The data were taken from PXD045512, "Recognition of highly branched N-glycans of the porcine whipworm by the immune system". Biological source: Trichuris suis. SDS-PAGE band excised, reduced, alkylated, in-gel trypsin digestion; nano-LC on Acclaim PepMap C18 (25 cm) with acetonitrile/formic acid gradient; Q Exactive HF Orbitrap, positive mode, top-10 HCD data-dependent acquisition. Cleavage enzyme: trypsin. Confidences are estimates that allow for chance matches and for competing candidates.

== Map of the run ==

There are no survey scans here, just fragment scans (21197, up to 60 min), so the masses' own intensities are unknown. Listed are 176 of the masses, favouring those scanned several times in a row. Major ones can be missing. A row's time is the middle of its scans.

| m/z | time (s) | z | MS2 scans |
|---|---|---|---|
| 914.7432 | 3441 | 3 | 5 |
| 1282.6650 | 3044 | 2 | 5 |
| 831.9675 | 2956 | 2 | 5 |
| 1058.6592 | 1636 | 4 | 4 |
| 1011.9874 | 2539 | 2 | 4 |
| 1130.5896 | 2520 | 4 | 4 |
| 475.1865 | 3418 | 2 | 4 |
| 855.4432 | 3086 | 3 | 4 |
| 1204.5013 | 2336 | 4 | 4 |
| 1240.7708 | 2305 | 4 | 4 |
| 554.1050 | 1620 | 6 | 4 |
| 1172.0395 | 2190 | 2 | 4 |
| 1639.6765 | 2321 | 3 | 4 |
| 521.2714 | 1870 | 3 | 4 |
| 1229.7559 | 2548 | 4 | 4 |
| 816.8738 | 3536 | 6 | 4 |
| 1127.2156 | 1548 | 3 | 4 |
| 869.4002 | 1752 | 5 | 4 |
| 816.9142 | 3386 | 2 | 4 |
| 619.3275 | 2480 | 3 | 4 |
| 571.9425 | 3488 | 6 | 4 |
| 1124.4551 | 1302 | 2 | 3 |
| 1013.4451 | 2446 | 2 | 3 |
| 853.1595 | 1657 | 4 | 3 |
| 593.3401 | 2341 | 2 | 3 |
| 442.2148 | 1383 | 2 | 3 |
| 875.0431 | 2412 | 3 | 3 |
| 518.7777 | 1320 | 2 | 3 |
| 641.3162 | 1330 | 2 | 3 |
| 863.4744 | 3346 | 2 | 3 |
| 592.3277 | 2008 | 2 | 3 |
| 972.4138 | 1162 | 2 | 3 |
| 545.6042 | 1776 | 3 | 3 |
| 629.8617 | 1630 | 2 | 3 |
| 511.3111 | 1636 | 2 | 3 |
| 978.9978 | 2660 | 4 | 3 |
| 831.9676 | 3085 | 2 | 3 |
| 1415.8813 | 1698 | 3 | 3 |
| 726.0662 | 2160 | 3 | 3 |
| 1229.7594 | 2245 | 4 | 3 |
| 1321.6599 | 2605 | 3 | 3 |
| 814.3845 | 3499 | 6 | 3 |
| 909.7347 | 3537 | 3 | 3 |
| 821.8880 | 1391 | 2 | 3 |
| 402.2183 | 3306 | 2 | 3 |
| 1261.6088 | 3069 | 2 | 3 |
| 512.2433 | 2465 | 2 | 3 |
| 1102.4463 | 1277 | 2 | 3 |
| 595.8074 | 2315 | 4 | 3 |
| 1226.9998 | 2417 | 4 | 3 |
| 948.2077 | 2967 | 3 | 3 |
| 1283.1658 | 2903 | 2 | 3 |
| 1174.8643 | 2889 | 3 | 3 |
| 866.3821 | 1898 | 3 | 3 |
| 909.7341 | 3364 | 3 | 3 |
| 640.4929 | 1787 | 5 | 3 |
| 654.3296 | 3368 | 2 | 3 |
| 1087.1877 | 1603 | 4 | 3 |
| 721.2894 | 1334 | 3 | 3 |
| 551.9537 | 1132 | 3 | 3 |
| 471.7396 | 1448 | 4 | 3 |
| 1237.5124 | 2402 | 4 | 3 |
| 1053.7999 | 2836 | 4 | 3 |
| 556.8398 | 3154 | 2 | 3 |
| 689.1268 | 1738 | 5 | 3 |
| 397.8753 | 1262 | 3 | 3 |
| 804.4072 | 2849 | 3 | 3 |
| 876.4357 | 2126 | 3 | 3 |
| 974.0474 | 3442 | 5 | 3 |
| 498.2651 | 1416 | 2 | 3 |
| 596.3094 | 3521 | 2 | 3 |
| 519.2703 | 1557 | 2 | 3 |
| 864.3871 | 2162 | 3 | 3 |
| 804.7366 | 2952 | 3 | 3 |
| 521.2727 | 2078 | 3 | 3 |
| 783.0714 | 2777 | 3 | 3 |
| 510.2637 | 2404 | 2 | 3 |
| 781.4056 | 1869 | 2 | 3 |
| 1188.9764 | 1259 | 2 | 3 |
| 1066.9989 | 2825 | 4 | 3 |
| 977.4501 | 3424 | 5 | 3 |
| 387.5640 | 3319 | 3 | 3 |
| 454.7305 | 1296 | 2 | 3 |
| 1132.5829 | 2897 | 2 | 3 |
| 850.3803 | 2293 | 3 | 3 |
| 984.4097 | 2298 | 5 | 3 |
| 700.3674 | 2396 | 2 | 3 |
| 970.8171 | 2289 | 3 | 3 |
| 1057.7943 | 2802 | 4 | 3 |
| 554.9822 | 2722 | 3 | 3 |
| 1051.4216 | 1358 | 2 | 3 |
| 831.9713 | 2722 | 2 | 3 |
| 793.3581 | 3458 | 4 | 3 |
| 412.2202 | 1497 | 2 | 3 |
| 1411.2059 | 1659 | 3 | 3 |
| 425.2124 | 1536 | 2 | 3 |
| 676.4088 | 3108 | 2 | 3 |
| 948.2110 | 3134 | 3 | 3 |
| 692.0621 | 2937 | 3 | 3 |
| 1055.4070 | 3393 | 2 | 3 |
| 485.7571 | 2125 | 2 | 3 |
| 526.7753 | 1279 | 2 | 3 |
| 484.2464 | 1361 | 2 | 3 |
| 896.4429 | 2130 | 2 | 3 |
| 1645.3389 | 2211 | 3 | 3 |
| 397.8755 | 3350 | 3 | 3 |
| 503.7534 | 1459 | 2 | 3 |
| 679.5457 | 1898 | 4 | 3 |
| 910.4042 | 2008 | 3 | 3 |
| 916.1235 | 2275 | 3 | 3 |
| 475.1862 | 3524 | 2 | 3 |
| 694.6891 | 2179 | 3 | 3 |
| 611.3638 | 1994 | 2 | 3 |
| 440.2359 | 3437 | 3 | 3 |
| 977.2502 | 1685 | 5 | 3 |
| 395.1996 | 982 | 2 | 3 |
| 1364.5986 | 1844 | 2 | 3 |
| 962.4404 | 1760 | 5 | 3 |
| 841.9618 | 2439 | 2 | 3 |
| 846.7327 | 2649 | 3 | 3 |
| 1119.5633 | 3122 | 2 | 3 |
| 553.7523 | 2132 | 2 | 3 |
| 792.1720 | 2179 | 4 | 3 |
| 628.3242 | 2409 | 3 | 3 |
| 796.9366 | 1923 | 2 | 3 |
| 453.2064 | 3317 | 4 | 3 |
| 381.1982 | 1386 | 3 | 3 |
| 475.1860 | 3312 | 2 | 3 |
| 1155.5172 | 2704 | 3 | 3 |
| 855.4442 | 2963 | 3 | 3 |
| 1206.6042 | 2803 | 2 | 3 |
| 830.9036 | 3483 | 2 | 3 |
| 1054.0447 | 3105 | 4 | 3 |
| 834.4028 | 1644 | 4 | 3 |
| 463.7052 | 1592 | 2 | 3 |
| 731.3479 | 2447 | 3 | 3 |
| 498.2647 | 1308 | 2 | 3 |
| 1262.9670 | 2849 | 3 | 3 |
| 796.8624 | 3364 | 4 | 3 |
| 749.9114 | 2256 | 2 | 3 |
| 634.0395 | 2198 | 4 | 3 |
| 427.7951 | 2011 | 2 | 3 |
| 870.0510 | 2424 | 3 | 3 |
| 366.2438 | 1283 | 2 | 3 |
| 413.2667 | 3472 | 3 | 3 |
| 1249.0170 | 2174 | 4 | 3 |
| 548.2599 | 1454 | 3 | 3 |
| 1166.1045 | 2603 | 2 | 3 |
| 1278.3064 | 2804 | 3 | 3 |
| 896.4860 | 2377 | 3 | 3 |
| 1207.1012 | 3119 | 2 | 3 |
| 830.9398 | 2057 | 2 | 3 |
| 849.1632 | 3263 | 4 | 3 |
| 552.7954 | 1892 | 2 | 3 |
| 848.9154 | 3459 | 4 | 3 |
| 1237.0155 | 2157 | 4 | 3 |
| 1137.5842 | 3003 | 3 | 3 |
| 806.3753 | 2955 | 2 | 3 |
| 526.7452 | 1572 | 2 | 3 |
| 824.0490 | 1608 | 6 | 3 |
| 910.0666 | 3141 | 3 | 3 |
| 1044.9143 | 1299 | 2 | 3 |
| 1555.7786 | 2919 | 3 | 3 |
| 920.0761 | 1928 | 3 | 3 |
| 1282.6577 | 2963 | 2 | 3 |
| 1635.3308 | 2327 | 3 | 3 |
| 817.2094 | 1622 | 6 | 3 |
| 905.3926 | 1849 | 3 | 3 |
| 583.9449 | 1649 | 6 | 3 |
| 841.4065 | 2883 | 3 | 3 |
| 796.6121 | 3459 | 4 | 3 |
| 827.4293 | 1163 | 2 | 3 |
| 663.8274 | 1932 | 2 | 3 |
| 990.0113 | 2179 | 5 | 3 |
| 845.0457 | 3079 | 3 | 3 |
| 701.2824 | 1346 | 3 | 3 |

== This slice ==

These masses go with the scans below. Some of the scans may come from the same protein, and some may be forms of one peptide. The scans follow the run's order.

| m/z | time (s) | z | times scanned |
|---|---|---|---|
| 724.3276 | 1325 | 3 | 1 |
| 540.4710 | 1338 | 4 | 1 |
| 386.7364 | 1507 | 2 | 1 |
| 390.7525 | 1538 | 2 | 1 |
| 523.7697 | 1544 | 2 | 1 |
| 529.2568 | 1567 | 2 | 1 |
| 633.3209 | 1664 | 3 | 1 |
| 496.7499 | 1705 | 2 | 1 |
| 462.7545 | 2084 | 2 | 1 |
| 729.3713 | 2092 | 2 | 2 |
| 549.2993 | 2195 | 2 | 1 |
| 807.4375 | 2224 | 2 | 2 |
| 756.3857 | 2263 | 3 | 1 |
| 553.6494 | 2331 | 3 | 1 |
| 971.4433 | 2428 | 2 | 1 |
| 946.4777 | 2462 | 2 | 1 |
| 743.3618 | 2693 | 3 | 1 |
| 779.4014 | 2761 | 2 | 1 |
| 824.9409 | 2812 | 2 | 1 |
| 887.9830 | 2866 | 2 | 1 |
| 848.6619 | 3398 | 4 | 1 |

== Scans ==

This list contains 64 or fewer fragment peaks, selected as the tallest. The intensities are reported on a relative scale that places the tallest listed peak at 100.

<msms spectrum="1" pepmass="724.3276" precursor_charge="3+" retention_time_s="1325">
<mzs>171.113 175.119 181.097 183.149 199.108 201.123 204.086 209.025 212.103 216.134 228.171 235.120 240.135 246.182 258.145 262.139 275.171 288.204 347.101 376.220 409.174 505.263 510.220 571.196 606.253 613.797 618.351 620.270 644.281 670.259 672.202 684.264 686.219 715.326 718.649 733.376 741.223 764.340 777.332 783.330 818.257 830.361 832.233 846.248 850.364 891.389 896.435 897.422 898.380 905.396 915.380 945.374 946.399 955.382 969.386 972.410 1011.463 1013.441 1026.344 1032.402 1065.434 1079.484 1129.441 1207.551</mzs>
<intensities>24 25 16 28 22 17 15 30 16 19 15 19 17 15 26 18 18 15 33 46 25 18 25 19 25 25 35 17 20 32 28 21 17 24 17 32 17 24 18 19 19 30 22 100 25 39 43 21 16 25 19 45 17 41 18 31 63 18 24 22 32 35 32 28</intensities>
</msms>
Labelled peaks:
mz,ion
275.171,y2 +QK
376.220,y3 +T
505.263,y4 +E
618.351,y5 +L
733.376,y6 +D
896.435,y7 +Y
1011.463,y8 +D
613.797,y10 2+ +SK
764.340,y13 2+ +ADD
850.364,y15 2+ +GD
972.410,y17 2+ +DE
228.171,b2 +KV
644.281,b6
715.326,b7 +A
830.361,b8 +D
945.374,b9 +D
1032.402,b10 +S
898.380,b16 2+
258.145,y2-NH3
1013.441,y18-NH3 2+
718.649,prec-NH3 3+
First choice: KVDEGDADDSKDYDLETQK (99%)
Source protein: Nucleosome assembly protein (M513_11943, A0A085LQC8)

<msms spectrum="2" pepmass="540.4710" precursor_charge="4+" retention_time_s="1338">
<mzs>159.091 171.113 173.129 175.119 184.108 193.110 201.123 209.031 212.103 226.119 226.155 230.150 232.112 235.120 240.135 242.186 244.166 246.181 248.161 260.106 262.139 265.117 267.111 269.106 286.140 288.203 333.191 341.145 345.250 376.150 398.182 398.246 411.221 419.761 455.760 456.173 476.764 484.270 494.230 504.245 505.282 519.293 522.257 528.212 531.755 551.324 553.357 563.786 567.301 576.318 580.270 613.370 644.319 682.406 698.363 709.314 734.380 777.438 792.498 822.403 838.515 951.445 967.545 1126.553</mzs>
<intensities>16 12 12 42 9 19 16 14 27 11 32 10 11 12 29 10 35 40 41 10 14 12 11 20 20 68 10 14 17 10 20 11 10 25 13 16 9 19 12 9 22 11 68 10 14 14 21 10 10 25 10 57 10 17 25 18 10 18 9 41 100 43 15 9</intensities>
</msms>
Labelled peaks: none
First choice: unassigned

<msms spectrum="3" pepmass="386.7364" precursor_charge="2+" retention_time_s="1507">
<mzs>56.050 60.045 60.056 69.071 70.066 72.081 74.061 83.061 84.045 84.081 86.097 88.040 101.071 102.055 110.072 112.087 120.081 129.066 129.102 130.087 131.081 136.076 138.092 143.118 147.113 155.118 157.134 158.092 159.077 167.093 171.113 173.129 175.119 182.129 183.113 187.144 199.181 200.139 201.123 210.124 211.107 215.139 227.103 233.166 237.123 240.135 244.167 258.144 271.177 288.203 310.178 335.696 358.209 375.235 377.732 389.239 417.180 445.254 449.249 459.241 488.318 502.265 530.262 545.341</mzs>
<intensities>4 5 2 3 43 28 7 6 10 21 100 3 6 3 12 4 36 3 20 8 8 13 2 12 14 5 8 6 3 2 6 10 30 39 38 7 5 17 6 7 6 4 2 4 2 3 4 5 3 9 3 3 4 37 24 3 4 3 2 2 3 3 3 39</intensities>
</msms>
Labelled peaks:
mz,ion
175.119,y1 +R
288.203,y2 +I
375.235,y3 +S
488.318,y4 +L
545.341,y5 +G
158.092,y1-NH3
271.177,y2-NH3
358.209,y3-NH3
210.124,b2-H2O
211.107,b2-NH3
101.071,a1
200.139,a2
377.732,prec-H2O 2+
143.118,int. GL-CO
171.113,int. GL
173.129,int. LS-CO
183.113,int. LS-H2O
201.123,int. LS
240.135,int. GLS-H2O
258.144,int. GLS
60.045,Imm-S
72.081,Imm-V
84.045,Imm-Q-NH3
86.097,Imm-L/I
112.087,Imm-R-NH3
First choice: QVGLSIR (95%)
Source protein: von Willebrand factor type D domain protein (M514_05347, A0A085NQ85)

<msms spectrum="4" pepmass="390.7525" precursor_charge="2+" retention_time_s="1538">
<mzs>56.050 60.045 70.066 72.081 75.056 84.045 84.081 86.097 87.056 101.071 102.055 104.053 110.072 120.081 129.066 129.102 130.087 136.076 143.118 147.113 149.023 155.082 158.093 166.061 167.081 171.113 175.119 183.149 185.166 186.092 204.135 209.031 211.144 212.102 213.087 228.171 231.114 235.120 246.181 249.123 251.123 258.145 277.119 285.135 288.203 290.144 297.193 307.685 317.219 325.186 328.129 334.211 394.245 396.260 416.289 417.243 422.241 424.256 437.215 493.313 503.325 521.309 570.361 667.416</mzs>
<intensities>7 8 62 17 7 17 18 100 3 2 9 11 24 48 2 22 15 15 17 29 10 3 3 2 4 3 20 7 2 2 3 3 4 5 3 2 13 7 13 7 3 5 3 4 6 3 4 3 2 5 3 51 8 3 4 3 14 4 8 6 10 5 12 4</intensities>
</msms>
Labelled peaks:
mz,ion
147.113,y1 +K
246.181,y2 +V
570.361,y6
667.416,y7 +P
334.211,y7 2+
211.144,b2 +LP
325.186,b4 +GG
422.241,b5 +P
129.102,y1-H2O
130.087,y1-NH3
228.171,y2-H2O
183.149,a2
297.193,a4
394.245,a5
155.082,int. PG
212.102,int. PGG
521.309,int. PGGPLV
70.066,Imm-P
72.081,Imm-V
84.081,Imm-K-NH3
86.097,Imm-L/I
First choice: LPGGPLVK (99%)
Source protein: alpha-mannosidase (M513_10446, A0A085LUL6)

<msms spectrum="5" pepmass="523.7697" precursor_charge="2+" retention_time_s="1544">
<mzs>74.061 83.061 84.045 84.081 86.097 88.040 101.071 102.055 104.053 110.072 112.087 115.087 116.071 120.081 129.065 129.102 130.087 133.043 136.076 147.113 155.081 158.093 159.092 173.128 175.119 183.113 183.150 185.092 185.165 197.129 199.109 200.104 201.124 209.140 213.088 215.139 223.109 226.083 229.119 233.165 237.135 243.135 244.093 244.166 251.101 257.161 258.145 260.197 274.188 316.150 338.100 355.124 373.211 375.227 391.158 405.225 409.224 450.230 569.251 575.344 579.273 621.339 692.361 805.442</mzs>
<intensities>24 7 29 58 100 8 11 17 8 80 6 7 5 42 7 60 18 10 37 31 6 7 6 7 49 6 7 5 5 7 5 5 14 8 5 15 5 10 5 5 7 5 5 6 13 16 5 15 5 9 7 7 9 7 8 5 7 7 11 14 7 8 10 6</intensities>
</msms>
Labelled peaks:
mz,ion
147.113,y1 +K
260.197,y2 +L
375.227,y3 +D
575.344,y5 +TV
244.093,b2 +EN
129.102,y1-H2O
130.087,y1-NH3
226.083,b2-H2O
355.124,b3-H2O
102.055,a1
316.150,int. TVD
74.061,Imm-T
84.045,Imm-E-H2O
84.081,Imm-K-NH3
86.097,Imm-L/I
88.040,Imm-D
First choice: ENEVTVDLK (80%)
Source protein: von Willebrand factor type D domain protein (M514_05347, A0A085NQ85), if the peptide is right

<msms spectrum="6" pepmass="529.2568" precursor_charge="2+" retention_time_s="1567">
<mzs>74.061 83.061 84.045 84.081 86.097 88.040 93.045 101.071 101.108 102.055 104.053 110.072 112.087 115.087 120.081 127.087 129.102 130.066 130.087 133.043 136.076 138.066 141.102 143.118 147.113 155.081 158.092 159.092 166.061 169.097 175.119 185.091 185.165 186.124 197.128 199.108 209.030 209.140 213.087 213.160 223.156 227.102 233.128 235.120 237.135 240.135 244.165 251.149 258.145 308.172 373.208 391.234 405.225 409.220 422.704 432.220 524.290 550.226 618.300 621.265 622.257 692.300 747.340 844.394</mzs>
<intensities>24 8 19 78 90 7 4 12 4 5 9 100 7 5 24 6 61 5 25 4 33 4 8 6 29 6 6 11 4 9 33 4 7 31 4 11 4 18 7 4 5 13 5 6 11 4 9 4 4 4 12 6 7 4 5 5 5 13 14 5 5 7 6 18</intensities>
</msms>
Labelled peaks:
mz,ion
175.119,y1 +R
432.220,y4 +AAD
618.300,y5 +W
747.340,y6 +E
844.394,y7 +P
422.704,y7 2+
158.092,y1-NH3
186.124,a2
84.045,Imm-E-H2O
88.040,Imm-D
102.055,Imm-E
112.087,Imm-R-NH3
159.092,Imm-W
First choice: NVPEWAADR (90%)
Source protein: von Willebrand factor type D domain protein (M514_05347, A0A085NQ85)

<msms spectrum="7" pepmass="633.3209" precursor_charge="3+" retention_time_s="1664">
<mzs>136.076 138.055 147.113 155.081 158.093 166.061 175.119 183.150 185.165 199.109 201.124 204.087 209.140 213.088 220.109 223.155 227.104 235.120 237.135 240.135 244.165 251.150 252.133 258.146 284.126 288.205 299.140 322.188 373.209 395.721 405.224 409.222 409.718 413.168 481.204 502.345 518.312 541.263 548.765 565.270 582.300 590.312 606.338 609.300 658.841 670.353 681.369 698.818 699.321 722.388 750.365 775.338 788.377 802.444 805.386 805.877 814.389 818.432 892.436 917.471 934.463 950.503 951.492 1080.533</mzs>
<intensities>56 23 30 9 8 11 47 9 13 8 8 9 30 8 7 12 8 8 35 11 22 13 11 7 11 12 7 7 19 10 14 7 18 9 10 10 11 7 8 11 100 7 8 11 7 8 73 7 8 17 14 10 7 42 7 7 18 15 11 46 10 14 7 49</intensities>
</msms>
Labelled peaks:
mz,ion
175.119,y1 +R
288.205,y2 +I
802.444,y7
917.471,y8 +D
1080.533,y9 +Y
609.300,y10 2+ +H
658.841,y11 2+ +V
582.300,b5
681.369,b6 +V
818.432,b7 +H
409.718,b7 2+
548.765,b9 2+ +YD
698.818,b12 2+ +GNE
805.877,b14 2+ +IT
158.093,y1-NH3
814.389,y14-NH3 2+
237.135,b2-NH3
565.270,b5-NH3
136.076,Imm-Y
699.321,b12 2+ isotope
First choice: RPNVDVHYDGNEITIR (99%)
Source protein: von Willebrand factor type D domain protein (M514_05347, A0A085NQ85)

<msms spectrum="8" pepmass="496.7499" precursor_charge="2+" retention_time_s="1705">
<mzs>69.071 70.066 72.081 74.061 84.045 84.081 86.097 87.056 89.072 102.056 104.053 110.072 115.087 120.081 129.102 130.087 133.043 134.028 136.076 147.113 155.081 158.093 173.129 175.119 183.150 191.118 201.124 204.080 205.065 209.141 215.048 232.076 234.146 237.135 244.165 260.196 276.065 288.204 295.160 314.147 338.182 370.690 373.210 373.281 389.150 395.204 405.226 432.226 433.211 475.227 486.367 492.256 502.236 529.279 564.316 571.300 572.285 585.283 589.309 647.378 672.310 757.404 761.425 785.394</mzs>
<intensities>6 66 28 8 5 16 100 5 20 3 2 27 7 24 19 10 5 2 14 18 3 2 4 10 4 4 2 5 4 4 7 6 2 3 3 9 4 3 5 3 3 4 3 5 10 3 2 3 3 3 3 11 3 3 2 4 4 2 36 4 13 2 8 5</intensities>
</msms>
Labelled peaks:
mz,ion
147.113,y1 +K
260.196,y2 +I
373.281,y3 +I
761.425,y6 +DLC[Carbamidomethyl]
232.076,b2 +AC[Carbamidomethyl]
129.102,y1-H2O
130.087,y1-NH3
204.080,a2
389.150,int. C[Carbamidomethyl]DL
502.236,int. DLC[Carbamidomethyl]I
84.081,Imm-K-NH3
86.097,Imm-L/I
133.043,Imm-C(cam)
First choice: AC[Carbamidomethyl]DLC[Carbamidomethyl]IIK (60%)
Source protein: Gamma-tubulin complex component (M514_09239, A0A085NLD4), if the peptide is right
Probable second peptide in the scan: LSHGYNIIPPGYR (3+), giving y1 175.119, b2 201.124, b3 338.182, b4 395.204, y4 492.256, y5 589.309, b6 672.310, b7 785.394

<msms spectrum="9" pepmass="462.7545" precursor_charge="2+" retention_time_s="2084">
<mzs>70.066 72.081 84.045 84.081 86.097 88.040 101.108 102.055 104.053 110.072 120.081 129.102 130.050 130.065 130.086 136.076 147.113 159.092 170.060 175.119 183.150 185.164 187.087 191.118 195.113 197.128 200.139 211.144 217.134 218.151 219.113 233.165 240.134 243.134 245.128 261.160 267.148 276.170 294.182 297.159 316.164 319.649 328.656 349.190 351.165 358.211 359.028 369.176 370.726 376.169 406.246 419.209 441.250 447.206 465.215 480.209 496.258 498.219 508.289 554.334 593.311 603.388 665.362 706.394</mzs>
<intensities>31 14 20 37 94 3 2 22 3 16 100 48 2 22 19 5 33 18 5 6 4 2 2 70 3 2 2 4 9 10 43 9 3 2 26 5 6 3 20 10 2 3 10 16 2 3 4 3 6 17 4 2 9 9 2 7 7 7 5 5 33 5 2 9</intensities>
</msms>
Labelled peaks:
mz,ion
147.113,y1 +K
218.151,y2 +A
349.190,y3 +M
496.258,y4 +F
593.311,y5 +P
297.159,y5 2+
706.394,y6 +L
219.113,b2 +AF
129.102,y1-H2O
130.086,y1-NH3
200.139,y2-H2O
191.118,a2
183.150,int. LP-CO
211.144,int. LP
217.134,int. PF-CO
233.165,int. FL-CO
245.128,int. PF
261.160,int. FL
358.211,int. FLP
376.169,int. PFM
447.206,int. PFMA
70.066,Imm-P
84.081,Imm-K-NH3
86.097,Imm-L/I
101.108,Imm-K
104.053,Imm-M
120.081,Imm-F
First choice: AFLPFMAK (99%)
Source protein: Uncharacterized protein (M513_11774, A0A085LQW3)

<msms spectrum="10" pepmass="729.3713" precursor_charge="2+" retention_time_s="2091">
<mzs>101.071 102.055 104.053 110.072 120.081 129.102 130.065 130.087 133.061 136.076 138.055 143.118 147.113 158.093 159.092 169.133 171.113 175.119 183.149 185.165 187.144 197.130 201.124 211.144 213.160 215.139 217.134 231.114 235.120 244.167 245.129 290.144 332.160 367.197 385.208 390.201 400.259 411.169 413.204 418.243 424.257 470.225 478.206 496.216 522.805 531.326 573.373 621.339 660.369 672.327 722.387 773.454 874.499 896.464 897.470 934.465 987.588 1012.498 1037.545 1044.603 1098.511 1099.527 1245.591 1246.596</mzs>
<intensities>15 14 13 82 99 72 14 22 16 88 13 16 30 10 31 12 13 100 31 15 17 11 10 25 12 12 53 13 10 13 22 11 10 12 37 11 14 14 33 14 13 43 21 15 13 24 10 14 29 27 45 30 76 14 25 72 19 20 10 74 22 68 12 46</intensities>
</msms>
Labelled peaks:
mz,ion
175.119,y1 +R
573.373,y5
896.464,y7 +C[Carbamidomethyl]Y
1245.591,y10 +FSD
211.144,b2 +IP
158.093,y1-NH3
183.149,a2
332.160,int. PFS
120.081,Imm-F
136.076,Imm-Y
897.470,y7 isotope
1246.596,y10 isotope
First choice: IPFSDC[Carbamidomethyl]YTILAR as its M+2 isotope (75%)
Source protein: von Willebrand factor type D domain protein (M514_05347, A0A085NQ85), if the peptide is right

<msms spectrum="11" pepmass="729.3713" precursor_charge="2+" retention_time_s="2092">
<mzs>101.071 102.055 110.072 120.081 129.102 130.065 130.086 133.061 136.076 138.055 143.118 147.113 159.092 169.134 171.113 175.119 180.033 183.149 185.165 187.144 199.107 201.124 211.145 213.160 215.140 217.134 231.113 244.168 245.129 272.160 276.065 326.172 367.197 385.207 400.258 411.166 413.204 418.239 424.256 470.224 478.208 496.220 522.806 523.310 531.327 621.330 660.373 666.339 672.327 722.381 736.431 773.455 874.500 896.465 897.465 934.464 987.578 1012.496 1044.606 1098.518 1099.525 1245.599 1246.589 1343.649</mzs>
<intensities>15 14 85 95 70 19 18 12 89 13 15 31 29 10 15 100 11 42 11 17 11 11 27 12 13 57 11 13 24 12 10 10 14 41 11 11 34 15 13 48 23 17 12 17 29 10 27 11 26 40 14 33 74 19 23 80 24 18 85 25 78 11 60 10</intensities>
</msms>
Labelled peaks:
mz,ion
175.119,y1 +R
736.431,y6
896.465,y7 +C[Carbamidomethyl]
1098.518,y9 +SD
1245.599,y10 +F
211.145,b2 +IP
183.149,a2
120.081,Imm-F
136.076,Imm-Y
897.465,y7 isotope
1099.525,y9 isotope
First choice: IPFSDC[Carbamidomethyl]YTILAR as its M+2 isotope (75%)
Source protein: von Willebrand factor type D domain protein (M514_05347, A0A085NQ85), if the peptide is right

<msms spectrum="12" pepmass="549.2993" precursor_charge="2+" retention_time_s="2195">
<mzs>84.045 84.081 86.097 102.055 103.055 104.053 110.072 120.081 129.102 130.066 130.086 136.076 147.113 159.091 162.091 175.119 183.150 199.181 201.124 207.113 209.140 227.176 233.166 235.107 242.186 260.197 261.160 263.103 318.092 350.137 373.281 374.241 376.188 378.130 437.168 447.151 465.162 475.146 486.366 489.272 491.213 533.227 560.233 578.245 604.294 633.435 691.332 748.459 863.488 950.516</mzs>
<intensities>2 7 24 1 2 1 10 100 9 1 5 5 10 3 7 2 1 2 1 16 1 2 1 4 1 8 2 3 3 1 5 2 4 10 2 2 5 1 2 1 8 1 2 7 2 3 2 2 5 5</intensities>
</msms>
Labelled peaks:
mz,ion
147.113,y1 +K
260.197,y2 +L
373.281,y3 +I
486.366,y4 +L
633.435,y5 +F
748.459,y6 +D
863.488,y7 +D
950.516,y8 +S
235.107,b2 +FS
350.137,b3 +D
465.162,b4 +D
129.102,y1-H2O
130.086,y1-NH3
242.186,y2-H2O
447.151,b4-H2O
207.113,a2
437.168,a4
199.181,int. LI-CO
227.176,int. LI
233.166,int. FL-CO
261.160,int. FL
263.103,int. DF
318.092,int. SDD
374.241,int. FLI
376.188,int. DFL
378.130,int. DDF
489.272,int. DFLI
491.213,int. DDFL
84.081,Imm-K-NH3
86.097,Imm-L/I
120.081,Imm-F
First choice: FSDDFLILK (99%)
Source protein: alpha-mannosidase (M513_10446, A0A085LUL6)

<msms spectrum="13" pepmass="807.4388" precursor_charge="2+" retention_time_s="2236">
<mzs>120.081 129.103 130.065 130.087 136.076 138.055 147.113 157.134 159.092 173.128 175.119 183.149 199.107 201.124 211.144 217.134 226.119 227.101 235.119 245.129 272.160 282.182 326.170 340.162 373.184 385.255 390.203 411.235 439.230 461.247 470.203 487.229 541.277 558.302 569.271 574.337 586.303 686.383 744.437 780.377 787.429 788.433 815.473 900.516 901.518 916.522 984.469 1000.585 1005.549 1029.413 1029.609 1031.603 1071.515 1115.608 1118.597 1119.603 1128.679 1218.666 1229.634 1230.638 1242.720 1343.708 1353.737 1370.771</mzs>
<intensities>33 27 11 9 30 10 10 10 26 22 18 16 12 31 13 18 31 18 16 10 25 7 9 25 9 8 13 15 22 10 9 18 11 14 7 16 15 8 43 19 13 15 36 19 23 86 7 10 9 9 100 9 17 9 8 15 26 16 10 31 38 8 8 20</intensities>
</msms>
Labelled peaks:
mz,ion
175.119,y1 +R
385.255,y3 +PI
686.383,y6 +ETA
787.429,y7 +T
900.516,y8 +L
201.124,b2 +SL
272.160,b3 +A
1229.634,b12
173.128,a2
First choice: SLAIDDVLTETAPIR (90%)
Source protein: von Willebrand factor type D domain protein (M514_05347, A0A085NQ85)

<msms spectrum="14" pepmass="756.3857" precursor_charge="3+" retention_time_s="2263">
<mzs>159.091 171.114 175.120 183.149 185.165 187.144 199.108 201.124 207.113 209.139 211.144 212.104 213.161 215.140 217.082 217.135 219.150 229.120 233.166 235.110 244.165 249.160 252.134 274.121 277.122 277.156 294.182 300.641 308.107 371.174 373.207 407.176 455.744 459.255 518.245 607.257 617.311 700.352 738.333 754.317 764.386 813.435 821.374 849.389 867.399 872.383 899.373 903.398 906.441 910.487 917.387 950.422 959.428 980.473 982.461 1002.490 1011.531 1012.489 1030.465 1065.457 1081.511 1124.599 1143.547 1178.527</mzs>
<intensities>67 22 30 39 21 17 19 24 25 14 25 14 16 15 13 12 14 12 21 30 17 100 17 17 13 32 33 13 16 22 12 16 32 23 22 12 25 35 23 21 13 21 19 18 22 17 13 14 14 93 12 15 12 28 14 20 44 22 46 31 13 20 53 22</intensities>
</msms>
Labelled peaks:
mz,ion
294.182,y2 +FK
700.352,y5 +C[Carbamidomethyl]FV
813.435,y6 +I
910.487,y7 +P
455.744,y7 2+
1011.531,y8 +T
1124.599,y9 +I
277.156,b2 +LY
872.383,b9
959.428,b10 +S
1030.465,b11 +A
1143.547,b12 +I
249.160,a2
371.174,int. PIC[Carbamidomethyl]
407.176,int. C[Carbamidomethyl]FV
518.245,int. PIC[Carbamidomethyl]F
617.311,int. PIC[Carbamidomethyl]FV
764.386,int. PIC[Carbamidomethyl]FVF
First choice: LYESGGGHASAIITPIC[Carbamidomethyl]FVFK (98%)
Source protein: alpha-mannosidase (M513_10446, A0A085LUL6)

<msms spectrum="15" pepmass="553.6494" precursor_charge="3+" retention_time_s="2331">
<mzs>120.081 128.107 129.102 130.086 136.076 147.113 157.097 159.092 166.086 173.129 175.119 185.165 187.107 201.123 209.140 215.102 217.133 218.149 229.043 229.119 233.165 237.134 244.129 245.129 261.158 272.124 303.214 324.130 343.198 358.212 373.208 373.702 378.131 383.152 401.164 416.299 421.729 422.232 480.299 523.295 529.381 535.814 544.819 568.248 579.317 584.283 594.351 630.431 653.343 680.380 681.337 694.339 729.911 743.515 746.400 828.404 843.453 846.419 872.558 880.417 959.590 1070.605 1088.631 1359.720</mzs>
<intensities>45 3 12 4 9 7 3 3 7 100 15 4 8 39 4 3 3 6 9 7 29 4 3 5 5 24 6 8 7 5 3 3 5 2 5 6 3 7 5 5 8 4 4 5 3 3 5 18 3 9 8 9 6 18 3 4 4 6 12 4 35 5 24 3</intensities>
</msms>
Labelled peaks:
mz,ion
175.119,y1 +R
303.214,y2 +K
416.299,y3 +L
529.381,y4 +L
630.431,y5 +T
743.515,y6 +L
872.558,y7 +E
959.590,y8 +S
480.299,y8 2+
1088.631,y9 +E
544.819,y9 2+
594.351,y10 2+ +V
680.380,y12 2+ +GD
729.911,y13 2+ +V
201.123,b2 +SL
535.814,y9-H2O 2+
173.129,a2
129.102,int. VG-CO
157.097,int. VG
187.107,int. DV-CO
215.102,int. DV
229.119,int. VE
272.124,int. VGD
401.164,int. GDVE
First choice: SLVGDVESELTLLKR (99%)
Source protein: alpha-mannosidase (M513_10446, A0A085LUL6)

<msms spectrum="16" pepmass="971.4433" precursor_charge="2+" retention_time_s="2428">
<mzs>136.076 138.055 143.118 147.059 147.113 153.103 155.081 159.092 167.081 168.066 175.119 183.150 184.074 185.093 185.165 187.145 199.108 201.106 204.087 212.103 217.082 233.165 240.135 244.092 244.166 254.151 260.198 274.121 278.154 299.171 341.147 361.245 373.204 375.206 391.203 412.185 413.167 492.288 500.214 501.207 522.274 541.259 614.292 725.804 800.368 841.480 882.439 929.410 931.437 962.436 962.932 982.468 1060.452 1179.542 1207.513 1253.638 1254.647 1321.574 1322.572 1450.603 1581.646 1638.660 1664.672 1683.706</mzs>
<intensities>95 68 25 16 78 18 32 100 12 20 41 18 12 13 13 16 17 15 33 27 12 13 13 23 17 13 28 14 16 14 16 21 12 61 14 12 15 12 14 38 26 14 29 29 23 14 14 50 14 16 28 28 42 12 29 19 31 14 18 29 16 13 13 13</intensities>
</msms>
Labelled peaks:
mz,ion
147.113,y1 +K
260.198,y2 +I
361.245,y3 +T
492.288,y4 +M
882.439,y7 +FNE
501.207,b4
614.292,b5 +I
800.368,b6 +W
929.410,b7 +E
1060.452,b8 +M
1207.513,b9 +F
1321.574,b10 +N
1450.603,b11 +E
725.804,b11 2+
1581.646,b12 +M
1664.672,b13-H2O
962.436,prec-H2O 2+
962.932,prec-NH3 2+
159.092,Imm-W
1322.572,b10 isotope
First choice: NRDDIWEMFNEMTIK (99%)
Source protein: von Willebrand factor type D domain protein (M514_05347, A0A085NQ85)

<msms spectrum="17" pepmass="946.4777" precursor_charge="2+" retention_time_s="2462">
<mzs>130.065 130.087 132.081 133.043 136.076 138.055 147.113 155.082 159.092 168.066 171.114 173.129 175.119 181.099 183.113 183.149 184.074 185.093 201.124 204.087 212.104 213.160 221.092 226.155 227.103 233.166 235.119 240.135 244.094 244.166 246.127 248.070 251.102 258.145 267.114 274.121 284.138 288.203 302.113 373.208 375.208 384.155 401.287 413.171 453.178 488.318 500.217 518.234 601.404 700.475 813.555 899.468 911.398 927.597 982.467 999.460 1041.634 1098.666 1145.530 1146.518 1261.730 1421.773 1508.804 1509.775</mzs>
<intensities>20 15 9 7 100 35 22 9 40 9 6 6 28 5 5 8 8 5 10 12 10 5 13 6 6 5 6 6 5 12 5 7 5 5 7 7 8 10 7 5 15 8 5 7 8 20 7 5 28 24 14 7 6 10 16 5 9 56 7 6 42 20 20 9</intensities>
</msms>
Labelled peaks:
mz,ion
175.119,y1 +R
288.203,y2 +L
401.287,y3 +L
488.318,y4 +S
601.404,y5 +L
700.475,y6 +V
813.555,y7 +L
927.597,y8 +N
1041.634,y9 +N
1098.666,y10 +G
1261.730,y11 +Y
1421.773,y12 +C[Carbamidomethyl]
1508.804,y13 +S
221.092,b2 +YG
384.155,b3 +Y
453.178,b4-H2O
173.129,int. LS-CO
183.113,int. LS-H2O
201.124,int. LS
213.160,int. LV
248.070,int. SC[Carbamidomethyl]
251.102,int. YS
133.043,Imm-C(cam)
136.076,Imm-Y
First choice: YGYSC[Carbamidomethyl]YGNNLVLSLLR (90%)
Source protein: alpha-mannosidase (M513_10446, A0A085LUL6)

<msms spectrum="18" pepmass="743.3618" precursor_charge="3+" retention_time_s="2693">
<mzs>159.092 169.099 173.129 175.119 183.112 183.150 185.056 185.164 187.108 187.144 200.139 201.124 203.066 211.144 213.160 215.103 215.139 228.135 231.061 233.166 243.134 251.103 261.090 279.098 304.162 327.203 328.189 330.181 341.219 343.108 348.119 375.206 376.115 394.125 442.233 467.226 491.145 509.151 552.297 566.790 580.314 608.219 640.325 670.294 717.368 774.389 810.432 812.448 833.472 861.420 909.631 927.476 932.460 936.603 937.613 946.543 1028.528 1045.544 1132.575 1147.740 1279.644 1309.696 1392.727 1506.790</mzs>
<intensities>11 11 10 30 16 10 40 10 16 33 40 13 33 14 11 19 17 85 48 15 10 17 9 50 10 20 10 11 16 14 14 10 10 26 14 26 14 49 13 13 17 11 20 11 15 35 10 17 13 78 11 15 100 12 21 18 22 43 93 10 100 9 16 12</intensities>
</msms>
Labelled peaks:
mz,ion
175.119,y1 +R
304.162,y2 +E
467.226,y3 +Y
580.314,y4 +L
717.368,y5 +H
774.389,y6 +G
861.420,y7 +S
932.460,y8 +A
1045.544,y9 +L
1132.575,y10 +S
566.790,y10 2+
1279.644,y11 +F
640.325,y11 2+
1392.727,y12 +I
810.432,y14 2+ +LN
231.061,b2 +DD
394.125,b3 +Y
509.151,b4 +D
608.219,b5 +V
376.115,b3-H2O
491.145,b4-H2O
203.066,a2
173.129,int. SL-CO
183.112,int. SL-H2O
185.164,int. VL-CO
187.108,int. DV-CO
200.139,int. LN-CO
201.124,int. SL
213.160,int. VL
215.103,int. DV
228.135,int. LN
251.103,int. DY-CO
279.098,int. DY
327.203,int. VLN
328.189,int. DVL
341.219,int. LNI
442.233,int. DVLN
First choice: DDYDVLNIFSLASGHLYER as its M+1 isotope (99%)
Source protein: Uncharacterized protein (M513_11774, A0A085LQW3)

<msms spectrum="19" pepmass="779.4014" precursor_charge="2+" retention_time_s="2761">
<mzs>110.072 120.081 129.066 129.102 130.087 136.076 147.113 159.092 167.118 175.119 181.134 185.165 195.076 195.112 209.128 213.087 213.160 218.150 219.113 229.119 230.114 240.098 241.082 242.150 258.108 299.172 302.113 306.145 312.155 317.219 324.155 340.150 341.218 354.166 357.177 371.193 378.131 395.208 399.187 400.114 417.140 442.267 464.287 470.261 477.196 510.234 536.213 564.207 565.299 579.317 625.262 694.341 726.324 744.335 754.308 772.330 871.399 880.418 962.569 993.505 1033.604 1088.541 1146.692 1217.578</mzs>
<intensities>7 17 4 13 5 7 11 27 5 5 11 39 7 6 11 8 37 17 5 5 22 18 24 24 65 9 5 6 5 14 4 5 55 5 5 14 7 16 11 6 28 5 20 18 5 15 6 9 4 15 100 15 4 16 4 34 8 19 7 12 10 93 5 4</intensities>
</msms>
Labelled peaks: none
First choice: no confident match

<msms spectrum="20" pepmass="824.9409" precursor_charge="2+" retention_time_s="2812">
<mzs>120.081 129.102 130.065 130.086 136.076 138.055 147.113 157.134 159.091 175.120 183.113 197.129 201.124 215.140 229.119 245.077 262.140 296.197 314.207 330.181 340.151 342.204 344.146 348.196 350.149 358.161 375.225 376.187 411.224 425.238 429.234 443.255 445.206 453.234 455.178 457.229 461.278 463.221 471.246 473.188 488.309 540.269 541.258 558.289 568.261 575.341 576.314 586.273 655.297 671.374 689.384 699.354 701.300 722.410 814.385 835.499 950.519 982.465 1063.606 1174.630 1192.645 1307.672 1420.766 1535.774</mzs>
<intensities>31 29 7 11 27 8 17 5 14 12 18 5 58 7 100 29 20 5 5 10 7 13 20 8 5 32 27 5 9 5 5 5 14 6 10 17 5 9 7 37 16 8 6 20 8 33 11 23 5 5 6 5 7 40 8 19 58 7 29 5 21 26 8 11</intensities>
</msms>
Labelled peaks:
mz,ion
147.113,y1 +K
262.140,y2 +D
375.225,y3 +L
488.309,y4 +L
575.341,y5 +S
722.410,y6 +F
835.499,y7 +I
950.519,y8 +D
1063.606,y9 +I
1192.645,y10 +E
1307.672,y11 +D
1420.766,y12 +L
1535.774,y13 +D
229.119,b2 +ID
342.204,b3 +L
457.229,b4 +D
586.273,b5 +E
699.354,b6 +I
814.385,b7 +D
129.102,y1-H2O
130.086,y1-NH3
1174.630,y10-H2O
568.261,b5-H2O
201.124,a2
314.207,a3
429.234,a4
245.077,int. DE
340.151,int. LDE-H2O
344.146,int. DLD
358.161,int. LDE
376.187,int. DIF
461.278,int. IFSL
463.221,int. DIFS
471.246,int. LDEI
473.188,int. DLDE
120.081,Imm-F
First choice: IDLDEIDIFSLLDK (99%)
Source protein: Uncharacterized protein (M513_11774, A0A085LQW3)

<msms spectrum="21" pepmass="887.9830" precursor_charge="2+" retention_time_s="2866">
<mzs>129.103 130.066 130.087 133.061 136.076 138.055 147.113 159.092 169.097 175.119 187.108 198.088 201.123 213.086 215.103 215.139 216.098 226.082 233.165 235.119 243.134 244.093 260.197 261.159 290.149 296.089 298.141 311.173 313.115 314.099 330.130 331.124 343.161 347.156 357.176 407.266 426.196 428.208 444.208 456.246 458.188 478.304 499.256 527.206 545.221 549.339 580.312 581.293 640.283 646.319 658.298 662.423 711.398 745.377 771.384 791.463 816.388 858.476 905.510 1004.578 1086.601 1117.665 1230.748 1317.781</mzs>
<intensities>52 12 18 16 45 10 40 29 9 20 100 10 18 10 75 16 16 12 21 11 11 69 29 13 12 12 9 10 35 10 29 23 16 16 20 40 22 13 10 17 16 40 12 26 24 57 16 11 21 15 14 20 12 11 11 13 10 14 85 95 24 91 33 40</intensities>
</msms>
Labelled peaks:
mz,ion
147.113,y1 +K
260.197,y2 +L
407.266,y3 +F
478.304,y4 +A
549.339,y5 +A
662.423,y6 +I
791.463,y7 +E
905.510,y8 +N
1004.578,y9 +V
1117.665,y10 +L
1230.748,y11 +L
1317.781,y12 +S
215.103,b2 +DV
330.130,b3 +D
458.188,b4 +Q
545.221,b5 +S
658.298,b6 +L
771.384,b7 +L
129.103,y1-H2O
130.087,y1-NH3
527.206,b5-H2O
187.108,a2
198.088,int. QS-H2O
201.123,int. SL
215.139,int. EI-CO
216.098,int. QS
233.165,int. FL-CO
243.134,int. EI
244.093,int. DQ
261.159,int. FL
290.149,int. AAF
313.115,int. DQS-H2O
331.124,int. DQS
343.161,int. VDQ
357.176,int. NEI
444.208,int. DQSL
456.246,int. LVNE
First choice: DVDQSLLVNEIAAFLK (99%)
Source protein: Ribosomal protein S19e (M513_07640, A0A085N8F9)

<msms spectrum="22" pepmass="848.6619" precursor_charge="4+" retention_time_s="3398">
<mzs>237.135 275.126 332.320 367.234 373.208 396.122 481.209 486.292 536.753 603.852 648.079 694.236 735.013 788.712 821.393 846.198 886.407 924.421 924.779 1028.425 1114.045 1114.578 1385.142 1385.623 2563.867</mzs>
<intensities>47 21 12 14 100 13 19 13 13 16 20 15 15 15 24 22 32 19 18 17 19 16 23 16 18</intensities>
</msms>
Labelled peaks: none
First choice: none found

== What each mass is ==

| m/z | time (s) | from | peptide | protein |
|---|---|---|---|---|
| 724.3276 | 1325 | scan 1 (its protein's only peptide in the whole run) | KVDEGDADDSKDYDLETQK | Nucleosome assembly protein (A0A085LQC8) (rests on one peptide) |
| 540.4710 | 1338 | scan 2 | not assigned | - |
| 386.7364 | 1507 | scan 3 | QVGLSIR | von Willebrand factor type D domain protein (A0A085NQ85) |
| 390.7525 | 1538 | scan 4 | LPGGPLVK | alpha-mannosidase (A0A085LUL6) |
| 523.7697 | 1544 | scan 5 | ENEVTVDLK (uncertain) | von Willebrand factor type D domain protein (A0A085NQ85), if the peptide is right |
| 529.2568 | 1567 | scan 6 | NVPEWAADR | von Willebrand factor type D domain protein (A0A085NQ85) |
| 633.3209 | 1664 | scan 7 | RPNVDVHYDGNEITIR | von Willebrand factor type D domain protein (A0A085NQ85) |
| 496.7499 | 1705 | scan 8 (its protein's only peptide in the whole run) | AC[Carbamidomethyl]DLC[Carbamidomethyl]IIK (uncertain) | Gamma-tubulin complex component (A0A085NLD4), if the peptide is right (rests on one peptide) |
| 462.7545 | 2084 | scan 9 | AFLPFMAK | Uncharacterized protein (A0A085LQW3) |
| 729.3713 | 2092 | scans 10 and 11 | IPFSDC[Carbamidomethyl]YTILAR as its M+2 isotope (uncertain) | von Willebrand factor type D domain protein (A0A085NQ85), if the peptide is right |
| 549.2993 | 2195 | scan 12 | FSDDFLILK | alpha-mannosidase (A0A085LUL6) |
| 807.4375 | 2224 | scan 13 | SLAIDDVLTETAPIR | von Willebrand factor type D domain protein (A0A085NQ85) |
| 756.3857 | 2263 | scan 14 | LYESGGGHASAIITPIC[Carbamidomethyl]FVFK | alpha-mannosidase (A0A085LUL6) |
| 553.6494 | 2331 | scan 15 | SLVGDVESELTLLKR | alpha-mannosidase (A0A085LUL6) |
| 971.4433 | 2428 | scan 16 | NRDDIWEMFNEMTIK | von Willebrand factor type D domain protein (A0A085NQ85) |
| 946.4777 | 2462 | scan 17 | YGYSC[Carbamidomethyl]YGNNLVLSLLR | alpha-mannosidase (A0A085LUL6) |
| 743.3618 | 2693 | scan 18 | DDYDVLNIFSLASGHLYER as its M+1 isotope | Uncharacterized protein (A0A085LQW3) |
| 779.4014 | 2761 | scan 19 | not assigned | - |
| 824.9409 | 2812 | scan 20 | IDLDEIDIFSLLDK | Uncharacterized protein (A0A085LQW3) |
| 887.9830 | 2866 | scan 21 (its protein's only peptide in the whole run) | DVDQSLLVNEIAAFLK | Ribosomal protein S19e (A0A085N8F9) (rests on one peptide) |
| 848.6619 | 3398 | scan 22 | not assigned | - |

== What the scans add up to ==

- Scans 3, 6, 7, 13 and 16: 5 peptides of von Willebrand factor type D domain protein (M514_05347, A0A085NQ85). These scans cover residues 1136-1142, 1286-1294, 1514-1529, 1560-1574 and 1649-1663 of its 1748 residues. Scans 5, 10 and 11 may belong here too.
- Scans 4, 12, 14, 15 and 17: 5 peptides of alpha-mannosidase (M513_10446, A0A085LUL6). These scans cover residues 489-496, 664-672, 732-746, 855-870 and 964-984 of its 1042 residues.
- Scans 9, 18 and 20: 3 peptides of Uncharacterized protein (M513_11774, A0A085LQW3). These scans cover residues 1227-1240, 2058-2076 and 2108-2115 of its 2328 residues.